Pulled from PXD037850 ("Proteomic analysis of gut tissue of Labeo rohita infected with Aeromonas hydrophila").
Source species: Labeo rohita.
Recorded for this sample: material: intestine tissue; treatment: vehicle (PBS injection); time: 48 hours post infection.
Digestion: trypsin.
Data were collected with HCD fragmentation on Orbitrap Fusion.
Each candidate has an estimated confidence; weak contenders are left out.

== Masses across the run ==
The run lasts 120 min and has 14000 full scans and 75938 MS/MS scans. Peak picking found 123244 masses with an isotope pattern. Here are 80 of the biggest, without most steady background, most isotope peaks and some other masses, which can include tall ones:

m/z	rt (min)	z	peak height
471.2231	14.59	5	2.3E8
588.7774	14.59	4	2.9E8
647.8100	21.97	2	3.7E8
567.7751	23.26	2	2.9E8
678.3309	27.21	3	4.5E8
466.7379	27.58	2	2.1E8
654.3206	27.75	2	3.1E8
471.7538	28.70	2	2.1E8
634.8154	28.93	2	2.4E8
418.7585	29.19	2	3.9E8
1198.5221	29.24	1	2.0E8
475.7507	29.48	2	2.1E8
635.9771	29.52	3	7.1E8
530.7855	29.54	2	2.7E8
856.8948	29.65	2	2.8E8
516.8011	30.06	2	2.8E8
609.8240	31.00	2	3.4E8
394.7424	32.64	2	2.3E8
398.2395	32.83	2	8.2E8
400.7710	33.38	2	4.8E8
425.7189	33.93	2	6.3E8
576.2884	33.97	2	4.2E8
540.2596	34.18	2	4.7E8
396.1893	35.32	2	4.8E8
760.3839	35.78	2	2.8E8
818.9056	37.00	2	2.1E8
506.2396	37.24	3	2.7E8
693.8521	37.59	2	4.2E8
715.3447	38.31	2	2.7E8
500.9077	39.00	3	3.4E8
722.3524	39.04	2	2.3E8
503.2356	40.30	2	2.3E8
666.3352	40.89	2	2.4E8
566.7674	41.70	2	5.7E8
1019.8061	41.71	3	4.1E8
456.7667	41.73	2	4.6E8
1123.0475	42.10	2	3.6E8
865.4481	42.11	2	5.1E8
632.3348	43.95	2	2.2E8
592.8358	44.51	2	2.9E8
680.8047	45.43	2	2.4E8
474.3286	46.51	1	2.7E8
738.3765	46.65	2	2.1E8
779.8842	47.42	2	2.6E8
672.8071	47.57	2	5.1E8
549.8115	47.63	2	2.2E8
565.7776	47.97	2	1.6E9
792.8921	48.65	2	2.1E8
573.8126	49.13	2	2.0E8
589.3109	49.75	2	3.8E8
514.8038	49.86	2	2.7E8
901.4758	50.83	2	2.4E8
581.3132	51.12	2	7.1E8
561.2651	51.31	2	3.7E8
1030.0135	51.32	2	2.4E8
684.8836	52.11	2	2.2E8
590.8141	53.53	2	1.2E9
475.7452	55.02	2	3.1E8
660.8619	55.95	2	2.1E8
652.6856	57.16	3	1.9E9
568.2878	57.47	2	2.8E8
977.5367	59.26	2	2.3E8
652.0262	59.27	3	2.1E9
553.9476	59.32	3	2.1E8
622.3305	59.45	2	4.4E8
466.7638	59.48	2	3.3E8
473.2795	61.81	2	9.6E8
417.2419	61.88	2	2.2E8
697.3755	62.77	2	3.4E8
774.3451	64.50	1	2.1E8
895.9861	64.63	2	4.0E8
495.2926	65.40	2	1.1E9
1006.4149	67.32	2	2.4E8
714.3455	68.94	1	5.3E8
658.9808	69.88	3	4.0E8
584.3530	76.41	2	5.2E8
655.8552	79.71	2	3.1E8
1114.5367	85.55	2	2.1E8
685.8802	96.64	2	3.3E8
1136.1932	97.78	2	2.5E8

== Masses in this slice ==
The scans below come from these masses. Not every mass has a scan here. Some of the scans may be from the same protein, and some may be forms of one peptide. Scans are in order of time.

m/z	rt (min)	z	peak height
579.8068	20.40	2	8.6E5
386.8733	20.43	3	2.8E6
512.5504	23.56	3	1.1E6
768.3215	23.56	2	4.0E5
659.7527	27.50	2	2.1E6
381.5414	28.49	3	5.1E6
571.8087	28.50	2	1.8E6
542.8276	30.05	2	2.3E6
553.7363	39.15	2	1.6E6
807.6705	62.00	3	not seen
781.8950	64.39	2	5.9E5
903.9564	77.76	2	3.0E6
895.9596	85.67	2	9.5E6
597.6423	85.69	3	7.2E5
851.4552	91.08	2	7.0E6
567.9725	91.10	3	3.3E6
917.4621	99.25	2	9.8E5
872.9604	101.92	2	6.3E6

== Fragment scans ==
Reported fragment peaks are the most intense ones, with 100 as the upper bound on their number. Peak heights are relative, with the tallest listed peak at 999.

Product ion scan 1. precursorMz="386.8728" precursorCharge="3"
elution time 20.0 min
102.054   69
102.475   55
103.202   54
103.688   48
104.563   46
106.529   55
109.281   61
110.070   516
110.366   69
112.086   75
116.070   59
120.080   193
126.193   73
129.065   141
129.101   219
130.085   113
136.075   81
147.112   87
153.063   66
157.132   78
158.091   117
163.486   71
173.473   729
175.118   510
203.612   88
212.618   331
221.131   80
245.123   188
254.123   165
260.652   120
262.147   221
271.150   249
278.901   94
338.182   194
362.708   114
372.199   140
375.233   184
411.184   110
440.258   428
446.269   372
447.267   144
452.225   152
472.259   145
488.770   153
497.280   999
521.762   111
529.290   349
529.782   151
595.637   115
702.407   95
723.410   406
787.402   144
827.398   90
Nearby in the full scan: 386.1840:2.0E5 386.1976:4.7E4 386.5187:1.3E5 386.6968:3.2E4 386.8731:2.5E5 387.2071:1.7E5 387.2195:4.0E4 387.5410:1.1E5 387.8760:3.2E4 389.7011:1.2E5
Peak labels: 175.118 y1 +R, 262.147 y2 +S, 375.233 y3 +L, 446.269 y4 +A, 787.402 y7 +PPM(+15.99), 472.259 y8^2+ +R, 529.290 y9^2+ +N, 372.199 b3 +TNR, 158.091 y1-17, 245.123 y2-17, 723.410 y7-64, 440.258 y8-64^2+, 497.280 y9-64^2+, 452.225 b4-17, 112.086 imm(R-17)
Hits: {"TNRPPM(+15.99)ALSR": "99%"}

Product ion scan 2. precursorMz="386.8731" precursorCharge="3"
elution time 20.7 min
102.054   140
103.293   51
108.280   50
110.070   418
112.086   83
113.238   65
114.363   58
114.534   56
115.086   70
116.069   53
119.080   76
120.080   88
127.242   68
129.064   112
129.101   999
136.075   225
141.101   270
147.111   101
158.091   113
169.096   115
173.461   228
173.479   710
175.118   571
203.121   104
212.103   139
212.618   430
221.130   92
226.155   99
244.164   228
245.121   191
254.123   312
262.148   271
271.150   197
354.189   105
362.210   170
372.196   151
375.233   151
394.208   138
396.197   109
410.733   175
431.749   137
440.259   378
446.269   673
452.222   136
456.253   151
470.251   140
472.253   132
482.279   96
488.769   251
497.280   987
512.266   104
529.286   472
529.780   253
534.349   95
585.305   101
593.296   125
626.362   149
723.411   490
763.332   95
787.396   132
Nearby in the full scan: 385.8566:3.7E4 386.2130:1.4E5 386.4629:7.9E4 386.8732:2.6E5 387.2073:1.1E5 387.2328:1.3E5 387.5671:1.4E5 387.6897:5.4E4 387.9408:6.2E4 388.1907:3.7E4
Same precursor as scan 1. The peaks in common include scan 1's b3, y1, y2, y3, y4, y7, y8^2+ and y9^2+.
Peak labels: 175.118 y1 +R, 262.148 y2 +S, 375.233 y3 +L, 446.269 y4 +A, 593.296 y5 +M(+15.99), 787.396 y7 +PP, 394.208 y7^2+, 472.253 y8^2+ +R, 529.286 y9^2+ +N, 372.196 b3 +TNR, 158.091 y1-17, 245.121 y2-17, 723.411 y7-64, 362.210 y7-64^2+, 440.259 y8-64^2+, 497.280 y9-64^2+, 354.189 b3-18, 452.222 b4-17, 112.086 imm(R-17)
Hits: {"TNRPPM(+15.99)ALSR": "99%"}

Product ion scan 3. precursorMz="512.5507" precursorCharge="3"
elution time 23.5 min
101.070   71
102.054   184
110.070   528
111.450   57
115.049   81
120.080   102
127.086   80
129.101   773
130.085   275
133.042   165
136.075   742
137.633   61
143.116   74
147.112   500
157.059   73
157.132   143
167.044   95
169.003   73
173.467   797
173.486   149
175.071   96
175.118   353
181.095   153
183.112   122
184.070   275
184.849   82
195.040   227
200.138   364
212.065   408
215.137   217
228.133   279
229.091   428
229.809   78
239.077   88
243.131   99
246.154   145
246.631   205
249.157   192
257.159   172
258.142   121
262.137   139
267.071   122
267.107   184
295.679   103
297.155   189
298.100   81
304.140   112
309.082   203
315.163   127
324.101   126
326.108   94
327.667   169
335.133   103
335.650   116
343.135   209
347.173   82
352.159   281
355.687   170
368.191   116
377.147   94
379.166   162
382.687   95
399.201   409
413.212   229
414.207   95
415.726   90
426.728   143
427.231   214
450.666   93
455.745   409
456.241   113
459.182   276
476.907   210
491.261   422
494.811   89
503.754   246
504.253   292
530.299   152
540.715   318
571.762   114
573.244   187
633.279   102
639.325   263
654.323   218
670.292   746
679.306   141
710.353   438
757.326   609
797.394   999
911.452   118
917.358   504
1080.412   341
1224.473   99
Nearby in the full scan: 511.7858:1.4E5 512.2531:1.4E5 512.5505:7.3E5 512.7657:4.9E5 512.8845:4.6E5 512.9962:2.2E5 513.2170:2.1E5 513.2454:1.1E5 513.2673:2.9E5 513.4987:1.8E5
Peak labels: 147.112 y1 +K, 413.212 y3 +HE, 573.244 y4 +C(+57.02), 670.292 y5 +P, 335.650 y5^2+, 757.326 y6 +S, 379.166 y6^2+, 917.358 y7 +C(+57.02), 459.182 y7^2+, 1080.412 y8 +Y, 540.715 y8^2+, 229.091 b2 +NN, 343.135 b3 +N, 129.101 y1-18, 130.085 y1-17, 258.142 y2-18, 450.666 y7-17^2+, 212.065 b2-17, 326.108 b3-17, 102.054 imm(E), 110.070 imm(H), 133.042 imm(C(cam)), 136.075 imm(Y)
Hits: {"NNNIYC(+57.02)SPC(+57.02)HEK": "99%"}

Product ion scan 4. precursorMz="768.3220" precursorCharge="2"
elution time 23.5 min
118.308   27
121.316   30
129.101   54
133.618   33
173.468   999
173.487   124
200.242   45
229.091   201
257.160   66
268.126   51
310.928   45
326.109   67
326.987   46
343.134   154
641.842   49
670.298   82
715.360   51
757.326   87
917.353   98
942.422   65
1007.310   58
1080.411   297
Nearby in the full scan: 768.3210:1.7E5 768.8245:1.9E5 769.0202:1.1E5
Same neutral mass as scan 3, in a different charge state and at about the same time. Shared peaks include that scan's b2, b3, y5, y6, y7 and y8.
Peak labels: 670.298 y5, 757.326 y6 +S, 917.353 y7 +C(+57.02), 1080.411 y8 +Y, 229.091 b2 +NN, 343.134 b3 +N, 129.101 y1-18, 326.109 b3-17
Hits: {"NNNIYC(+57.02)SPC(+57.02)HEK": "99%"}

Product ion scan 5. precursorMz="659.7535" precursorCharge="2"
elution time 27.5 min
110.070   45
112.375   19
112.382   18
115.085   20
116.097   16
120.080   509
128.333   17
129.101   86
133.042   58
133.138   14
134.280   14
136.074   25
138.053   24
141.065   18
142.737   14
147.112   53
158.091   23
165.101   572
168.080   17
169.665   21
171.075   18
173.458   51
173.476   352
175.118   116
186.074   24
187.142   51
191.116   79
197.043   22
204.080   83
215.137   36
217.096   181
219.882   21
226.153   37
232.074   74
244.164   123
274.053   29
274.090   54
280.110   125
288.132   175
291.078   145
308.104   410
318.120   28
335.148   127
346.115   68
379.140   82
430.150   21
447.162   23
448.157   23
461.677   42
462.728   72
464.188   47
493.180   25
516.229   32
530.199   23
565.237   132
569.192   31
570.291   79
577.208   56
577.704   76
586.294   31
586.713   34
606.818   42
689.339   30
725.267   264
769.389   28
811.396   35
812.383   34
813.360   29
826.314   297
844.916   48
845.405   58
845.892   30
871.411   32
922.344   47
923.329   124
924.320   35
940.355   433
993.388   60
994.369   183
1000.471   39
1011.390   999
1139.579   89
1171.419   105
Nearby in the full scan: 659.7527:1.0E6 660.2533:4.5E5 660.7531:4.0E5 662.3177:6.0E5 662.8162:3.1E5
Peak labels: 175.118 y1 +R, 335.148 y2 +C(+57.02), 464.188 y3 +E, 565.237 y4 +T, 725.267 y5 +C(+57.02), 826.314 y6 +T, 940.355 y7 +N, 1011.390 y8 +A, 1171.419 y9 +C(+57.02), 308.104 b2 +FC(+57.02), 379.140 b3 +A, 493.180 b4 +N, 158.091 y1-17, 318.120 y2-17, 447.162 y3-17, 922.344 y7-18, 923.329 y7-17, 461.677 y7-18^2+, 993.388 y8-18, 994.369 y8-17, 577.704 y9-17^2+, 577.208 b5-17, 280.110 a2, 204.080 int. C(+57.02)A-28, 232.074 int. C(+57.02)A, 346.115 int. C(+57.02)AN, 120.080 imm(F), 133.042 imm(C(cam))
Hits: {"FC(+57.02)ANTC(+57.02)TEC(+57.02)R": "99%"}

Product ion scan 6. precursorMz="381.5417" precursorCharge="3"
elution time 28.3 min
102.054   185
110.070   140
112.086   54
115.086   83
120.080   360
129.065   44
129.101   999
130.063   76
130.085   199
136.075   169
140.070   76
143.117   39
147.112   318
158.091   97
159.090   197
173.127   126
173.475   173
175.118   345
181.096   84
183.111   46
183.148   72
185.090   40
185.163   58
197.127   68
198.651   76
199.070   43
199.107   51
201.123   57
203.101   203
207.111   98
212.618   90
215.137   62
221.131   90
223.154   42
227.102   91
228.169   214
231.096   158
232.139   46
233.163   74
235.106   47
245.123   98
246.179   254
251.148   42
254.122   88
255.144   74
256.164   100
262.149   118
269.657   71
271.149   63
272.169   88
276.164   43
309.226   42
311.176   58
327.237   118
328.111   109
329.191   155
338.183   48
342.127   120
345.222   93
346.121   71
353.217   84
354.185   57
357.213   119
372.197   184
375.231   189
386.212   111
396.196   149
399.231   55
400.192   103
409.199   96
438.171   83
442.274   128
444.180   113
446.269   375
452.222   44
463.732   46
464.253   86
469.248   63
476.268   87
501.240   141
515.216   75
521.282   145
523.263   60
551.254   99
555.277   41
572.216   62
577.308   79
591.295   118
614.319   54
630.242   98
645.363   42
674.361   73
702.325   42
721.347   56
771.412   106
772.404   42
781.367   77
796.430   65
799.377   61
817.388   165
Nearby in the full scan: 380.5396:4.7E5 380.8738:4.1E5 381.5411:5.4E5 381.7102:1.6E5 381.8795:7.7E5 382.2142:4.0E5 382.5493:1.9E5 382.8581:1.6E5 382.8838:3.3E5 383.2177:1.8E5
Relative to scan 1, this peptide measures about 15.99 Da lighter. Recurring here: scan 1's b3, y1, y2, y3 and y4. Shifted by that mass, divided by the ion's charge: that scan's y7 to 771.412, y9^2+ to 521.282.
Peak labels: 175.118 y1 +R, 262.149 y2 +S, 375.231 y3 +L, 446.269 y4 +A, 577.308 y5 +M, 674.361 y6 +P, 771.412 y7 +P, 386.212 y7^2+, 521.282 y9^2+ +NR, 372.197 b3 +TNR, 469.248 b4 +P, 158.091 y1-17, 245.123 y2-17, 199.070 b2-17, 354.185 b3-18, 452.222 b4-17, 112.086 imm(R-17)
Hits: {"TNRPPMALSR": "99%"}

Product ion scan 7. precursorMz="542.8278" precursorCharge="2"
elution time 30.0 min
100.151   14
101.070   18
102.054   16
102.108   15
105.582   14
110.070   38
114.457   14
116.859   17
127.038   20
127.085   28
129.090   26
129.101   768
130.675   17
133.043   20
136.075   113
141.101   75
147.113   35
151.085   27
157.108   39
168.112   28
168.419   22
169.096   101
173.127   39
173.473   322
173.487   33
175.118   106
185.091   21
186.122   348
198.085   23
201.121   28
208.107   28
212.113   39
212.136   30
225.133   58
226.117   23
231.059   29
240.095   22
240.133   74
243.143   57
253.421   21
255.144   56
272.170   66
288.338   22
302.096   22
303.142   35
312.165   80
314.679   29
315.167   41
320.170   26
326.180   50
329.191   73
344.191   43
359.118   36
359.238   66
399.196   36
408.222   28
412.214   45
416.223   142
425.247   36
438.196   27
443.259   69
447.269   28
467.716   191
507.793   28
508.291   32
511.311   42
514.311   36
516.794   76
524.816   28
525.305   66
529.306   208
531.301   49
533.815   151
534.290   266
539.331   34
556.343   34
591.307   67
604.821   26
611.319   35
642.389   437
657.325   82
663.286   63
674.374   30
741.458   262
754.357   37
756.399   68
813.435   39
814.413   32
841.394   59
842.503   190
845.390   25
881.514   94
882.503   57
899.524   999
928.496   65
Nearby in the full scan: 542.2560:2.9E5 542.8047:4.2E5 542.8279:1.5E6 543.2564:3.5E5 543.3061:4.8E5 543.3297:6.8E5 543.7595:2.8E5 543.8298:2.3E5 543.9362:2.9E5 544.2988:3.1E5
Peak labels: 175.118 y1 +R, 272.170 y2 +P, 329.191 y3 +G, 416.223 y4 +S, 529.306 y5 +L, 642.389 y6 +L, 741.458 y7 +V, 842.503 y8 +T, 899.524 y9 +G, 514.311 y10^2+ +K, 186.122 b2 +GK, 243.143 b3 +G, 344.191 b4 +T, 443.259 b5 +V, 556.343 b6 +L, 157.108 y1-18, 255.144 y2-17, 312.165 y3-17, 399.196 y4-17, 881.514 y9-18, 882.503 y9-17, 168.112 b2-18, 169.096 b2-17, 225.133 b3-18, 226.117 b3-17, 326.180 b4-18, 425.247 b5-18, 533.815 prec-18^2+, 173.127 int. TV-28, 201.121 int. TV
Hits: {"GKGTVLLSGPR": "99%"}
Probable second peptide in the scan: RGFIGPQGPR, charge 2, m/z 542.80; its peaks: 531.301 b5, 611.319 y6, 813.435 b8, 928.496 y9

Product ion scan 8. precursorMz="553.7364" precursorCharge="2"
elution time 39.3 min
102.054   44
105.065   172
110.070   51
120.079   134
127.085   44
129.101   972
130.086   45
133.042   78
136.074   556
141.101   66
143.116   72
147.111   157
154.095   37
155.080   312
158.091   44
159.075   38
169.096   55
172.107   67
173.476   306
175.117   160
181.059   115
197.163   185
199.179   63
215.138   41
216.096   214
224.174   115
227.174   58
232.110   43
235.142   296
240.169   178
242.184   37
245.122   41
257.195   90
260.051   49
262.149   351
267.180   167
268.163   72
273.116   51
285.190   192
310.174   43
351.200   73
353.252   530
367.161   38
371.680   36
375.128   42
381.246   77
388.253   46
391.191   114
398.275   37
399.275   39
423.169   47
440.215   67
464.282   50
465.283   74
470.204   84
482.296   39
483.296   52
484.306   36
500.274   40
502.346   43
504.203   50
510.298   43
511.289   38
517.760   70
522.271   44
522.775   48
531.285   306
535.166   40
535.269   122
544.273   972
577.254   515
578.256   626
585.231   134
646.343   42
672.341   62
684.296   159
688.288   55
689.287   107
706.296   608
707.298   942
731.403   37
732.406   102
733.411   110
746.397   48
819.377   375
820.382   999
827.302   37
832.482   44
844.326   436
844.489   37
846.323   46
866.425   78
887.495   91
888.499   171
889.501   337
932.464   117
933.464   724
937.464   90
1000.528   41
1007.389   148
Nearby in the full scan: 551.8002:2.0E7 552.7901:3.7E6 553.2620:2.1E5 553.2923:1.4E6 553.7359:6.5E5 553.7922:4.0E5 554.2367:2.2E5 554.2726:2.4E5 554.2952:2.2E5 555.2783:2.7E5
Peak labels: 147.111 y1 +K, 310.174 y2 +Y, 470.204 y3 +C(+57.02), 585.231 y4 +D, 684.296 y5 +V, 844.326 y6 +C(+57.02), 1007.389 y7 +Y, 504.203 y7^2+, 423.169 b3 +VYC(+57.02), 129.101 y1-18, 130.086 y1-17, 827.302 y6-17, 235.142 a2, 133.042 imm(C(cam)), 136.074 imm(Y)
Hits: {"VYC(+57.02)VDC(+57.02)YK": "90%"}

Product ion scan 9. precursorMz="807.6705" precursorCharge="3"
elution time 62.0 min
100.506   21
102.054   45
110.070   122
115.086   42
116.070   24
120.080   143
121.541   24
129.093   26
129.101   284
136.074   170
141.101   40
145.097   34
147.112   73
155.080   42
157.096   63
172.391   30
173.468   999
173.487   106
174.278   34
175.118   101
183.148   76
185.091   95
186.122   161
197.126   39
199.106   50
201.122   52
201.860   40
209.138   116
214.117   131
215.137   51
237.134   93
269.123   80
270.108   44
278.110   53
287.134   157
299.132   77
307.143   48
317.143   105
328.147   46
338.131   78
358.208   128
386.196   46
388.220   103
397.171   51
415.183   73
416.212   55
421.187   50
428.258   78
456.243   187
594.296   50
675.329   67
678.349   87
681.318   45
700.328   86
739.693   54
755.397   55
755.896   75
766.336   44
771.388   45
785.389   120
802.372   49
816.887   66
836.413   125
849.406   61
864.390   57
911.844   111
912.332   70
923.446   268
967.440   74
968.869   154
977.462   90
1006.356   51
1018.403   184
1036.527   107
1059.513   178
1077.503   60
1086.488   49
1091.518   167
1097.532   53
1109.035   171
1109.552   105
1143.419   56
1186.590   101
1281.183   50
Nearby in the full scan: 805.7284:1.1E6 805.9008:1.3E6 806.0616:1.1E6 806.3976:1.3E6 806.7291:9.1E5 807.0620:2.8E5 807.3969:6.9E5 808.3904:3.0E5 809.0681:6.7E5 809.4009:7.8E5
Peak labels: 147.112 y1 +K, 307.143 y2 +C(+57.02), 421.187 y3 +N, 1006.356 y7, 1143.419 y8 +H, 911.844 y14^2+, 968.869 y15^2+ +N, 1018.403 y16^2+ +V, 287.134 b3 +ATN, 386.196 b4 +V, 129.101 y1-18, 155.080 b2-18, 269.123 b3-18, 270.108 b3-17, 145.097 a2, 358.208 a4, 102.054 imm(E), 110.070 imm(H), 120.080 imm(F), 136.074 imm(Y)
Hits: {"ATNVVNYEGGSWHDYC(+57.02)FNC(+57.02)K": "90%"}

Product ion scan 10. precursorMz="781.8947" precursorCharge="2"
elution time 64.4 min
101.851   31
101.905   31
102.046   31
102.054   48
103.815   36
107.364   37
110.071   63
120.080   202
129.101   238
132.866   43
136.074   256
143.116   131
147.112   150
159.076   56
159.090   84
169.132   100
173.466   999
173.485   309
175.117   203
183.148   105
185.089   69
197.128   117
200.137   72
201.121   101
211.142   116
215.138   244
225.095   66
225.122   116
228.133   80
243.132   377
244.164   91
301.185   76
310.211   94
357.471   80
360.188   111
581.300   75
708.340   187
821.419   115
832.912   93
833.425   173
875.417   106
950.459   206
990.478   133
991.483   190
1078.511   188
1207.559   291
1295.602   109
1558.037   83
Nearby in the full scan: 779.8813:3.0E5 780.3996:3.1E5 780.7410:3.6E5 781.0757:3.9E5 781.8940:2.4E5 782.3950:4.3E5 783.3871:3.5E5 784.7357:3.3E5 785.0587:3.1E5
Peak labels: 175.117 y1 +R, 708.340 y5, 821.419 y6 +I, 950.459 y7 +E, 1078.511 y8 +Q, 1207.559 y9 +E, 243.132 b2 +EL, 225.122 b2-18, 102.054 a1, 215.138 a2, 136.074 imm(Y)
Hits: {"ELIEQEIQNYQR": "99%"}

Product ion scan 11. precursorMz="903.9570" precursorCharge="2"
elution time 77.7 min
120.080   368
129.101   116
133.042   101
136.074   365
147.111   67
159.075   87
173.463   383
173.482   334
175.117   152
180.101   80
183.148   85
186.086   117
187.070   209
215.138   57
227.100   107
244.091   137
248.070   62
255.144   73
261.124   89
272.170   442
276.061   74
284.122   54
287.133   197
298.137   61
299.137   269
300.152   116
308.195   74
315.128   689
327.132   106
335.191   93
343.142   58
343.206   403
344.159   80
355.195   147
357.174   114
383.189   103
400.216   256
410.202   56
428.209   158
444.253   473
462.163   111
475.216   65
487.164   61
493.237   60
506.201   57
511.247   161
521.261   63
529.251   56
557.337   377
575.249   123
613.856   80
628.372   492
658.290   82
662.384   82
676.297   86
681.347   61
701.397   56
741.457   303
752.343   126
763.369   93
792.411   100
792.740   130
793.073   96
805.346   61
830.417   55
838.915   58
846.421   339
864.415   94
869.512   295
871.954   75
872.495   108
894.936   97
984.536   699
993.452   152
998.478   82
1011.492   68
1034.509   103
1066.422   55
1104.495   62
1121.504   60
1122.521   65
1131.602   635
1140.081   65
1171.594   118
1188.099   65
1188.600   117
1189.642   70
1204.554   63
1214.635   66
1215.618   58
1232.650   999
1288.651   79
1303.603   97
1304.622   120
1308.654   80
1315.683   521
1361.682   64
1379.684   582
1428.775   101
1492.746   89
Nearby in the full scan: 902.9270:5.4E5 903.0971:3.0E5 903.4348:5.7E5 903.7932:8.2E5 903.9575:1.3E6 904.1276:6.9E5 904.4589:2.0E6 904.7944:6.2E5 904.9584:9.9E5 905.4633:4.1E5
Peak labels: 175.117 y1 +R, 272.170 y2 +P, 343.206 y3 +A, 444.253 y4 +T, 557.337 y5 +L, 628.372 y6 +A, 741.457 y7 +L, 869.512 y8 +Q, 984.536 y9 +D, 1131.602 y10 +F, 1232.650 y11 +T, 1379.684 y12 +M(+15.99), 186.086 b3 +AGG, 315.128 b4 +E, 428.209 b5 +I, 575.249 b6 +M(+15.99), 676.297 b7 +T, 255.144 y2-17, 1214.635 y11-18, 1215.618 y11-17, 1315.683 y12-64, 1361.682 y12-18, 681.347 y12-18^2+, 1428.775 y13-64, 410.202 b5-18, 511.247 b6-64, 658.290 b7-18, 805.346 b8-18, 287.133 a4, 400.216 a5, 871.954 prec-64^2+, 894.936 prec-18^2+, 215.138 int. LT, 244.091 int. DQ, 261.124 int. IM(+15.99), 300.152 int. GEI, 357.174 int. DQL, 120.080 imm(F)
Hits: {"AGGEIM(+15.99)TFDQLALTAPR": "99%"}
Probable second peptide in the scan: DAFPPLPEKPLPEGVQETGNAWTSK, charge 3, m/z 903.46; its peaks: 147.111 y1, 187.070 b2, 335.191 y3, 763.369 y7, 864.415 y8, 993.452 y9

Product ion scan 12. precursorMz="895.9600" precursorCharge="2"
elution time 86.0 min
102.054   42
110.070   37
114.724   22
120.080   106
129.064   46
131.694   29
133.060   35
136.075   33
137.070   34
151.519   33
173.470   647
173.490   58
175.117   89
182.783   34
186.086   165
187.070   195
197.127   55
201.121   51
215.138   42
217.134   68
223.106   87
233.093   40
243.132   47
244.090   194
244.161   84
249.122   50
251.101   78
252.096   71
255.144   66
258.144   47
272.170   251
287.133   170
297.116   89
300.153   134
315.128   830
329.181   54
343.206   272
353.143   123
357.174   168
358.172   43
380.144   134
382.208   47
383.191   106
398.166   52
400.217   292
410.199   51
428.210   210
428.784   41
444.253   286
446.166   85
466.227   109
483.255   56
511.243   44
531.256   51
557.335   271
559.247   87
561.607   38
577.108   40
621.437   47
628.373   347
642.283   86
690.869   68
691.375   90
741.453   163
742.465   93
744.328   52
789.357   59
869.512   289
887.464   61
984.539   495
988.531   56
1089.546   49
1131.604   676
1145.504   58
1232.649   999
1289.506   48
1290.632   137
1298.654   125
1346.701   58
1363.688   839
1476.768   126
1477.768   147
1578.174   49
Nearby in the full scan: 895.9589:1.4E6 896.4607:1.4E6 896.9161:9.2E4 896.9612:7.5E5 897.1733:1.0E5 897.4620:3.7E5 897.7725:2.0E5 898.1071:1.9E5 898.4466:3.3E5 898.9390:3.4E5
Against scan 11, this peptide measures about 15.99 Da lighter. Recurring here: scan 11's y4, y5, y6, y7, y8, y9, y10 and y11. Shifted by that mass: that scan's b6 to 559.247, y12 to 1363.688.
Peak labels: 175.117 y1 +R, 272.170 y2 +P, 343.206 y3 +A, 444.253 y4 +T, 557.335 y5 +L, 628.373 y6 +A, 741.453 y7 +L, 869.512 y8 +Q, 984.539 y9 +D, 1131.604 y10 +F, 1232.649 y11 +T, 1363.688 y12 +M, 1476.768 y13 +I, 129.064 b2 +AG, 186.086 b3 +G, 315.128 b4 +E, 428.210 b5 +I, 559.247 b6 +M, 255.144 y2-17, 297.116 b4-18, 410.199 b5-18, 642.283 b7-18, 789.357 b8-18, 287.133 a4, 400.217 a5, 531.256 a6, 187.070 int. GE, 197.127 int. LT-18, 215.138 int. LT, 233.093 int. MT, 243.132 int. EI, 244.090 int. DQ, 249.122 int. TF, 300.153 int. GEI, 357.174 int. DQL, 102.054 imm(E), 120.080 imm(F), 1477.768 y13 isotope
Hits: {"AGGEIMTFDQLALTAPR": "99%"}

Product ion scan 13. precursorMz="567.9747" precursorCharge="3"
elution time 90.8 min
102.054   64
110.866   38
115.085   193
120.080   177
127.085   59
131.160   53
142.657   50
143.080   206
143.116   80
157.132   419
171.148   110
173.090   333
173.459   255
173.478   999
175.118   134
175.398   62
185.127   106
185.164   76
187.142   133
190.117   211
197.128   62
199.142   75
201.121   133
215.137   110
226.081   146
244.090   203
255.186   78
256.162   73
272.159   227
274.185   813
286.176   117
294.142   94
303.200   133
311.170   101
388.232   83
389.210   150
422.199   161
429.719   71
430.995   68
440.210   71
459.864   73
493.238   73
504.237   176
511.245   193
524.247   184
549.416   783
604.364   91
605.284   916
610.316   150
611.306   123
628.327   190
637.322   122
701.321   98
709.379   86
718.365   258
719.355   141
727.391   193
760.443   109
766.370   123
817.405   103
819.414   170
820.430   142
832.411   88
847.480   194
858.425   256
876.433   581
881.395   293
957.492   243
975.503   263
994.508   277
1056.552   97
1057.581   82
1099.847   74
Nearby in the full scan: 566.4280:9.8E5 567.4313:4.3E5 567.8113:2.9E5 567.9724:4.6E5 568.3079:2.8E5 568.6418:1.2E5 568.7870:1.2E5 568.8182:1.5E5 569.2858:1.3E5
Peak labels: 175.118 y1 +R, 274.185 y2 +V, 389.210 y3 +D, 504.237 y4 +D, 605.284 y5 +T, 718.365 y6 +I, 819.414 y7 +T, 876.433 y8 +G, 975.503 y9 +V, 244.090 b2 +EN, 628.327 b6, 727.391 b7 +V, 294.142 y5-18^2+, 858.425 y8-18, 429.719 y8-18^2+, 957.492 y9-18, 1056.552 y10-18, 226.081 b2-18, 440.210 b4-18, 511.245 b5-18, 610.316 b6-18, 709.379 b7-18, 102.054 a1, 171.148 int. VV-28, 173.090 int. TA, 187.142 int. LT-28, 197.128 int. LT-18, 199.142 int. VV, 215.137 int. LT, 256.162 int. VVG, 272.159 int. TAV, 286.176 int. LTA
Hits: {"ENLTAVVVGTITDDVR": "99%"}

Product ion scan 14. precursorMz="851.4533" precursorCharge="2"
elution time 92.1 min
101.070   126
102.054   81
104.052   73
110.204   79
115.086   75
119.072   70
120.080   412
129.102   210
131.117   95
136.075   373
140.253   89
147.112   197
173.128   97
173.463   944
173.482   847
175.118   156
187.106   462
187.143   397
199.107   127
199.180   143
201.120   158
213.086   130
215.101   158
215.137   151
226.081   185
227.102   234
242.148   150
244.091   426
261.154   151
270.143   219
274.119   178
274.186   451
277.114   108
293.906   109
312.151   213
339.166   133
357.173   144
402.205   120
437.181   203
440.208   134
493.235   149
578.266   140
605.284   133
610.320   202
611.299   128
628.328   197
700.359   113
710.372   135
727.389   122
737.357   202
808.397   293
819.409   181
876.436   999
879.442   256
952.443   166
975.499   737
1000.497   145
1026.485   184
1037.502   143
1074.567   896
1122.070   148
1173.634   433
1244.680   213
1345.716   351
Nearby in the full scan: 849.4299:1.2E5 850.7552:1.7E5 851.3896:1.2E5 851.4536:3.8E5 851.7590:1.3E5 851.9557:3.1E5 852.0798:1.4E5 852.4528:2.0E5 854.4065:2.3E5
The same neutral mass as scan 13, at another charge. Recurring here: that scan's b6, b7, y1, y2, y5, y7, y8 and y9.
Peak labels: 175.118 y1 +R, 274.186 y2 +V, 605.284 y5 +TDD, 819.409 y7 +TI, 876.436 y8 +G, 975.499 y9 +V, 1074.567 y10 +V, 1173.634 y11 +V, 1244.680 y12 +A, 1345.716 y13 +T, 244.091 b2 +EN, 357.173 b3 +L, 628.328 b6 +TAV, 727.389 b7 +V, 700.359 y6-18, 226.081 b2-18, 339.166 b3-18, 440.208 b4-18, 610.320 b6-18, 611.299 b6-17, 710.372 b7-17, 102.054 a1, 187.106 int. DV-28, 187.143 int. LT-28, 215.101 int. DV, 215.137 int. LT
Hits: {"ENLTAVVVGTITDDVR": "99%"}

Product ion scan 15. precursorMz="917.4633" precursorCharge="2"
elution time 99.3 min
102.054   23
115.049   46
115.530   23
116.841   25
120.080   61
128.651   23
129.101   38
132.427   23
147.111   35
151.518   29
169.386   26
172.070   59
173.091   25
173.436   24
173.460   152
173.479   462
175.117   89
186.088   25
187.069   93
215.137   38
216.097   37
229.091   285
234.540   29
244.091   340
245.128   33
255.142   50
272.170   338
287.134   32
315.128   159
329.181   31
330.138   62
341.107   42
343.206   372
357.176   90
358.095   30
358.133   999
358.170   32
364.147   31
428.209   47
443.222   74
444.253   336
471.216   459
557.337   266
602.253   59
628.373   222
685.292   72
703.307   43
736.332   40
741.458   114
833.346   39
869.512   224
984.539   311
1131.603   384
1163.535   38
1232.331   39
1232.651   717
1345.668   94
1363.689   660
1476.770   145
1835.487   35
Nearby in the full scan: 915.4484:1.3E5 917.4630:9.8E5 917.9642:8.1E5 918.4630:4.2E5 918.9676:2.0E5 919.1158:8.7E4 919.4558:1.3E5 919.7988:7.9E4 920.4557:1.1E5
Relative to scan 12, this peptide measures about 43.01 Da heavier. Shared peaks include that scan's y6, y7, y8, y9, y10, y11, y12 and y13. Moved by the same mass: that scan's b2 to 172.070, b3 to 229.091, b4 to 358.133, b5 to 471.216, b6 to 602.253.
Peak labels: 175.117 y1 +R, 272.170 y2 +P, 343.206 y3 +A, 444.253 y4 +T, 557.337 y5 +L, 628.373 y6 +A, 741.458 y7 +L, 869.512 y8 +Q, 984.539 y9 +D, 1131.603 y10 +F, 1232.651 y11 +T, 1363.689 y12 +M, 1476.770 y13 +I, 115.049 b1 +(+43.01)-A, 172.070 b2 +G, 229.091 b3 +G, 358.133 b4 +E, 471.216 b5 +I, 602.253 b6 +M, 703.307 b7 +T, 255.142 y2-17, 685.292 b7-18, 330.138 a4, 443.222 a5, 173.091 int. TA, 187.069 int. GE, 215.137 int. LT, 216.097 int. DQ-28, 244.091 int. DQ, 245.128 int. IM, 357.176 int. DQL, 364.147 int. TFD, 428.209 int. DQLA, 102.054 imm(E), 120.080 imm(F)
Hits: {"(+43.01)-AGGEIMTFDQLALTAPR": "85%"}

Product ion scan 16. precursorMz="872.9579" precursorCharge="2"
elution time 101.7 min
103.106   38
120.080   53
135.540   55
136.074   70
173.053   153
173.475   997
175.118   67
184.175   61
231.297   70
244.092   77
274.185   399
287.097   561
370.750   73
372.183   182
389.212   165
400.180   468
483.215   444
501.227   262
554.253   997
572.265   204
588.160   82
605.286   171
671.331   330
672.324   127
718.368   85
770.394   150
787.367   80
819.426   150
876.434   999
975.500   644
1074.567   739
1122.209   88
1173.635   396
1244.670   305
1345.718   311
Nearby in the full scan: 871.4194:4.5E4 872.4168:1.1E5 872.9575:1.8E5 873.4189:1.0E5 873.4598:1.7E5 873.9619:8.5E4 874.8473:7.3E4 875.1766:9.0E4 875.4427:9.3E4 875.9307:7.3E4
Against scan 13, this peptide measures about 43.00 Da heavier. Shared peaks include that scan's y1, y2, y3, y5, y6, y7, y8 and y9. Shifted by that mass: scan 13's b2 to 287.097, b6 to 671.331, b7 to 770.394.
Peak labels: 175.118 y1 +R, 274.185 y2 +V, 389.212 y3 +D, 605.286 y5 +TD, 718.368 y6 +I, 819.426 y7 +T, 876.434 y8 +G, 975.500 y9 +V, 1074.567 y10 +V, 1173.635 y11 +V, 1244.670 y12 +A, 1345.718 y13 +T, 173.053 b1 +(+43.01)-E, 287.097 b2 +N, 400.180 b3 +L, 501.227 b4 +T, 572.265 b5 +A, 671.331 b6 +V, 770.394 b7 +V, 483.215 b4-18, 554.253 b5-18, 372.183 a3
Hits: {"(+43.01)-ENLTAVVVGTITDDVR": "90%"}

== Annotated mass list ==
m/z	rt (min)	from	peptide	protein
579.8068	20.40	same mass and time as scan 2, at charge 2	TNRPPM(+15.99)ALSR	60S ribosomal L18 (A0A498NPB6)
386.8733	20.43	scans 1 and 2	TNRPPM(+15.99)ALSR	60S ribosomal L18 (A0A498NPB6)
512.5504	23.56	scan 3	NNNIYC(+57.02)SPC(+57.02)HEK	Four and a half LIM domains protein 1 (A0A498LFE2)
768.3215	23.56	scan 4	NNNIYC(+57.02)SPC(+57.02)HEK	Four and a half LIM domains protein 1 (A0A498LFE2)
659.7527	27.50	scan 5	FC(+57.02)ANTC(+57.02)TEC(+57.02)R	Four and a half LIM domains protein 1 (A0A498LFE2)
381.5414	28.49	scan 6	TNRPPMALSR	60S ribosomal L18 (A0A498NPB6)
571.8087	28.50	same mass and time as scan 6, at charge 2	TNRPPMALSR	60S ribosomal L18 (A0A498NPB6)
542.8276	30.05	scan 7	GKGTVLLSGPR	60S ribosomal L18 (A0A498NPB6)
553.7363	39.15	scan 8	VYC(+57.02)VDC(+57.02)YK	Four and a half LIM domains protein 1 (A0A498LFE2)
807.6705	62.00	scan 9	ATNVVNYEGGSWHDYC(+57.02)FNC(+57.02)K	Four and a half LIM domains protein 1 (A0A498LFE2)
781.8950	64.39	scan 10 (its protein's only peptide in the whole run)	ELIEQEIQNYQR	Exocyst complex component 7 (A0A498LLN5) (rests on one peptide)
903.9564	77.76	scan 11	AGGEIM(+15.99)TFDQLALTAPR	60S ribosomal L18 (A0A498NPB6)
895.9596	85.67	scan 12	AGGEIMTFDQLALTAPR	60S ribosomal L18 (A0A498NPB6)
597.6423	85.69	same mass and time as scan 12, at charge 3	AGGEIMTFDQLALTAPR	60S ribosomal L18 (A0A498NPB6)
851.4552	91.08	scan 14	ENLTAVVVGTITDDVR	60S ribosomal L18 (A0A498NPB6)
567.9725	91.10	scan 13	ENLTAVVVGTITDDVR	60S ribosomal L18 (A0A498NPB6)
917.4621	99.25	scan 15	(+43.01)-AGGEIMTFDQLALTAPR	60S ribosomal L18 (A0A498NPB6)
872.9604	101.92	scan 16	(+43.01)-ENLTAVVVGTITDDVR	60S ribosomal L18 (A0A498NPB6)

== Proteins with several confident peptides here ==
- Scans 1, 2, 6, 7, 11, 12, 13, 14, 15 and 16: 4 peptides of 60S ribosomal L18 (ROHU_015637, A0A498NPB6). These scans cover residues 236-245, 256-271 and 296-323 of its 368 residues.
- Scans 3, 4, 5, 8 and 9: 4 peptides of Four and a half LIM domains protein 1 (ROHU_012152, A0A498LFE2). These scans cover residues 35-44, 145-156, 207-214 and 234-253 of its 1571 residues.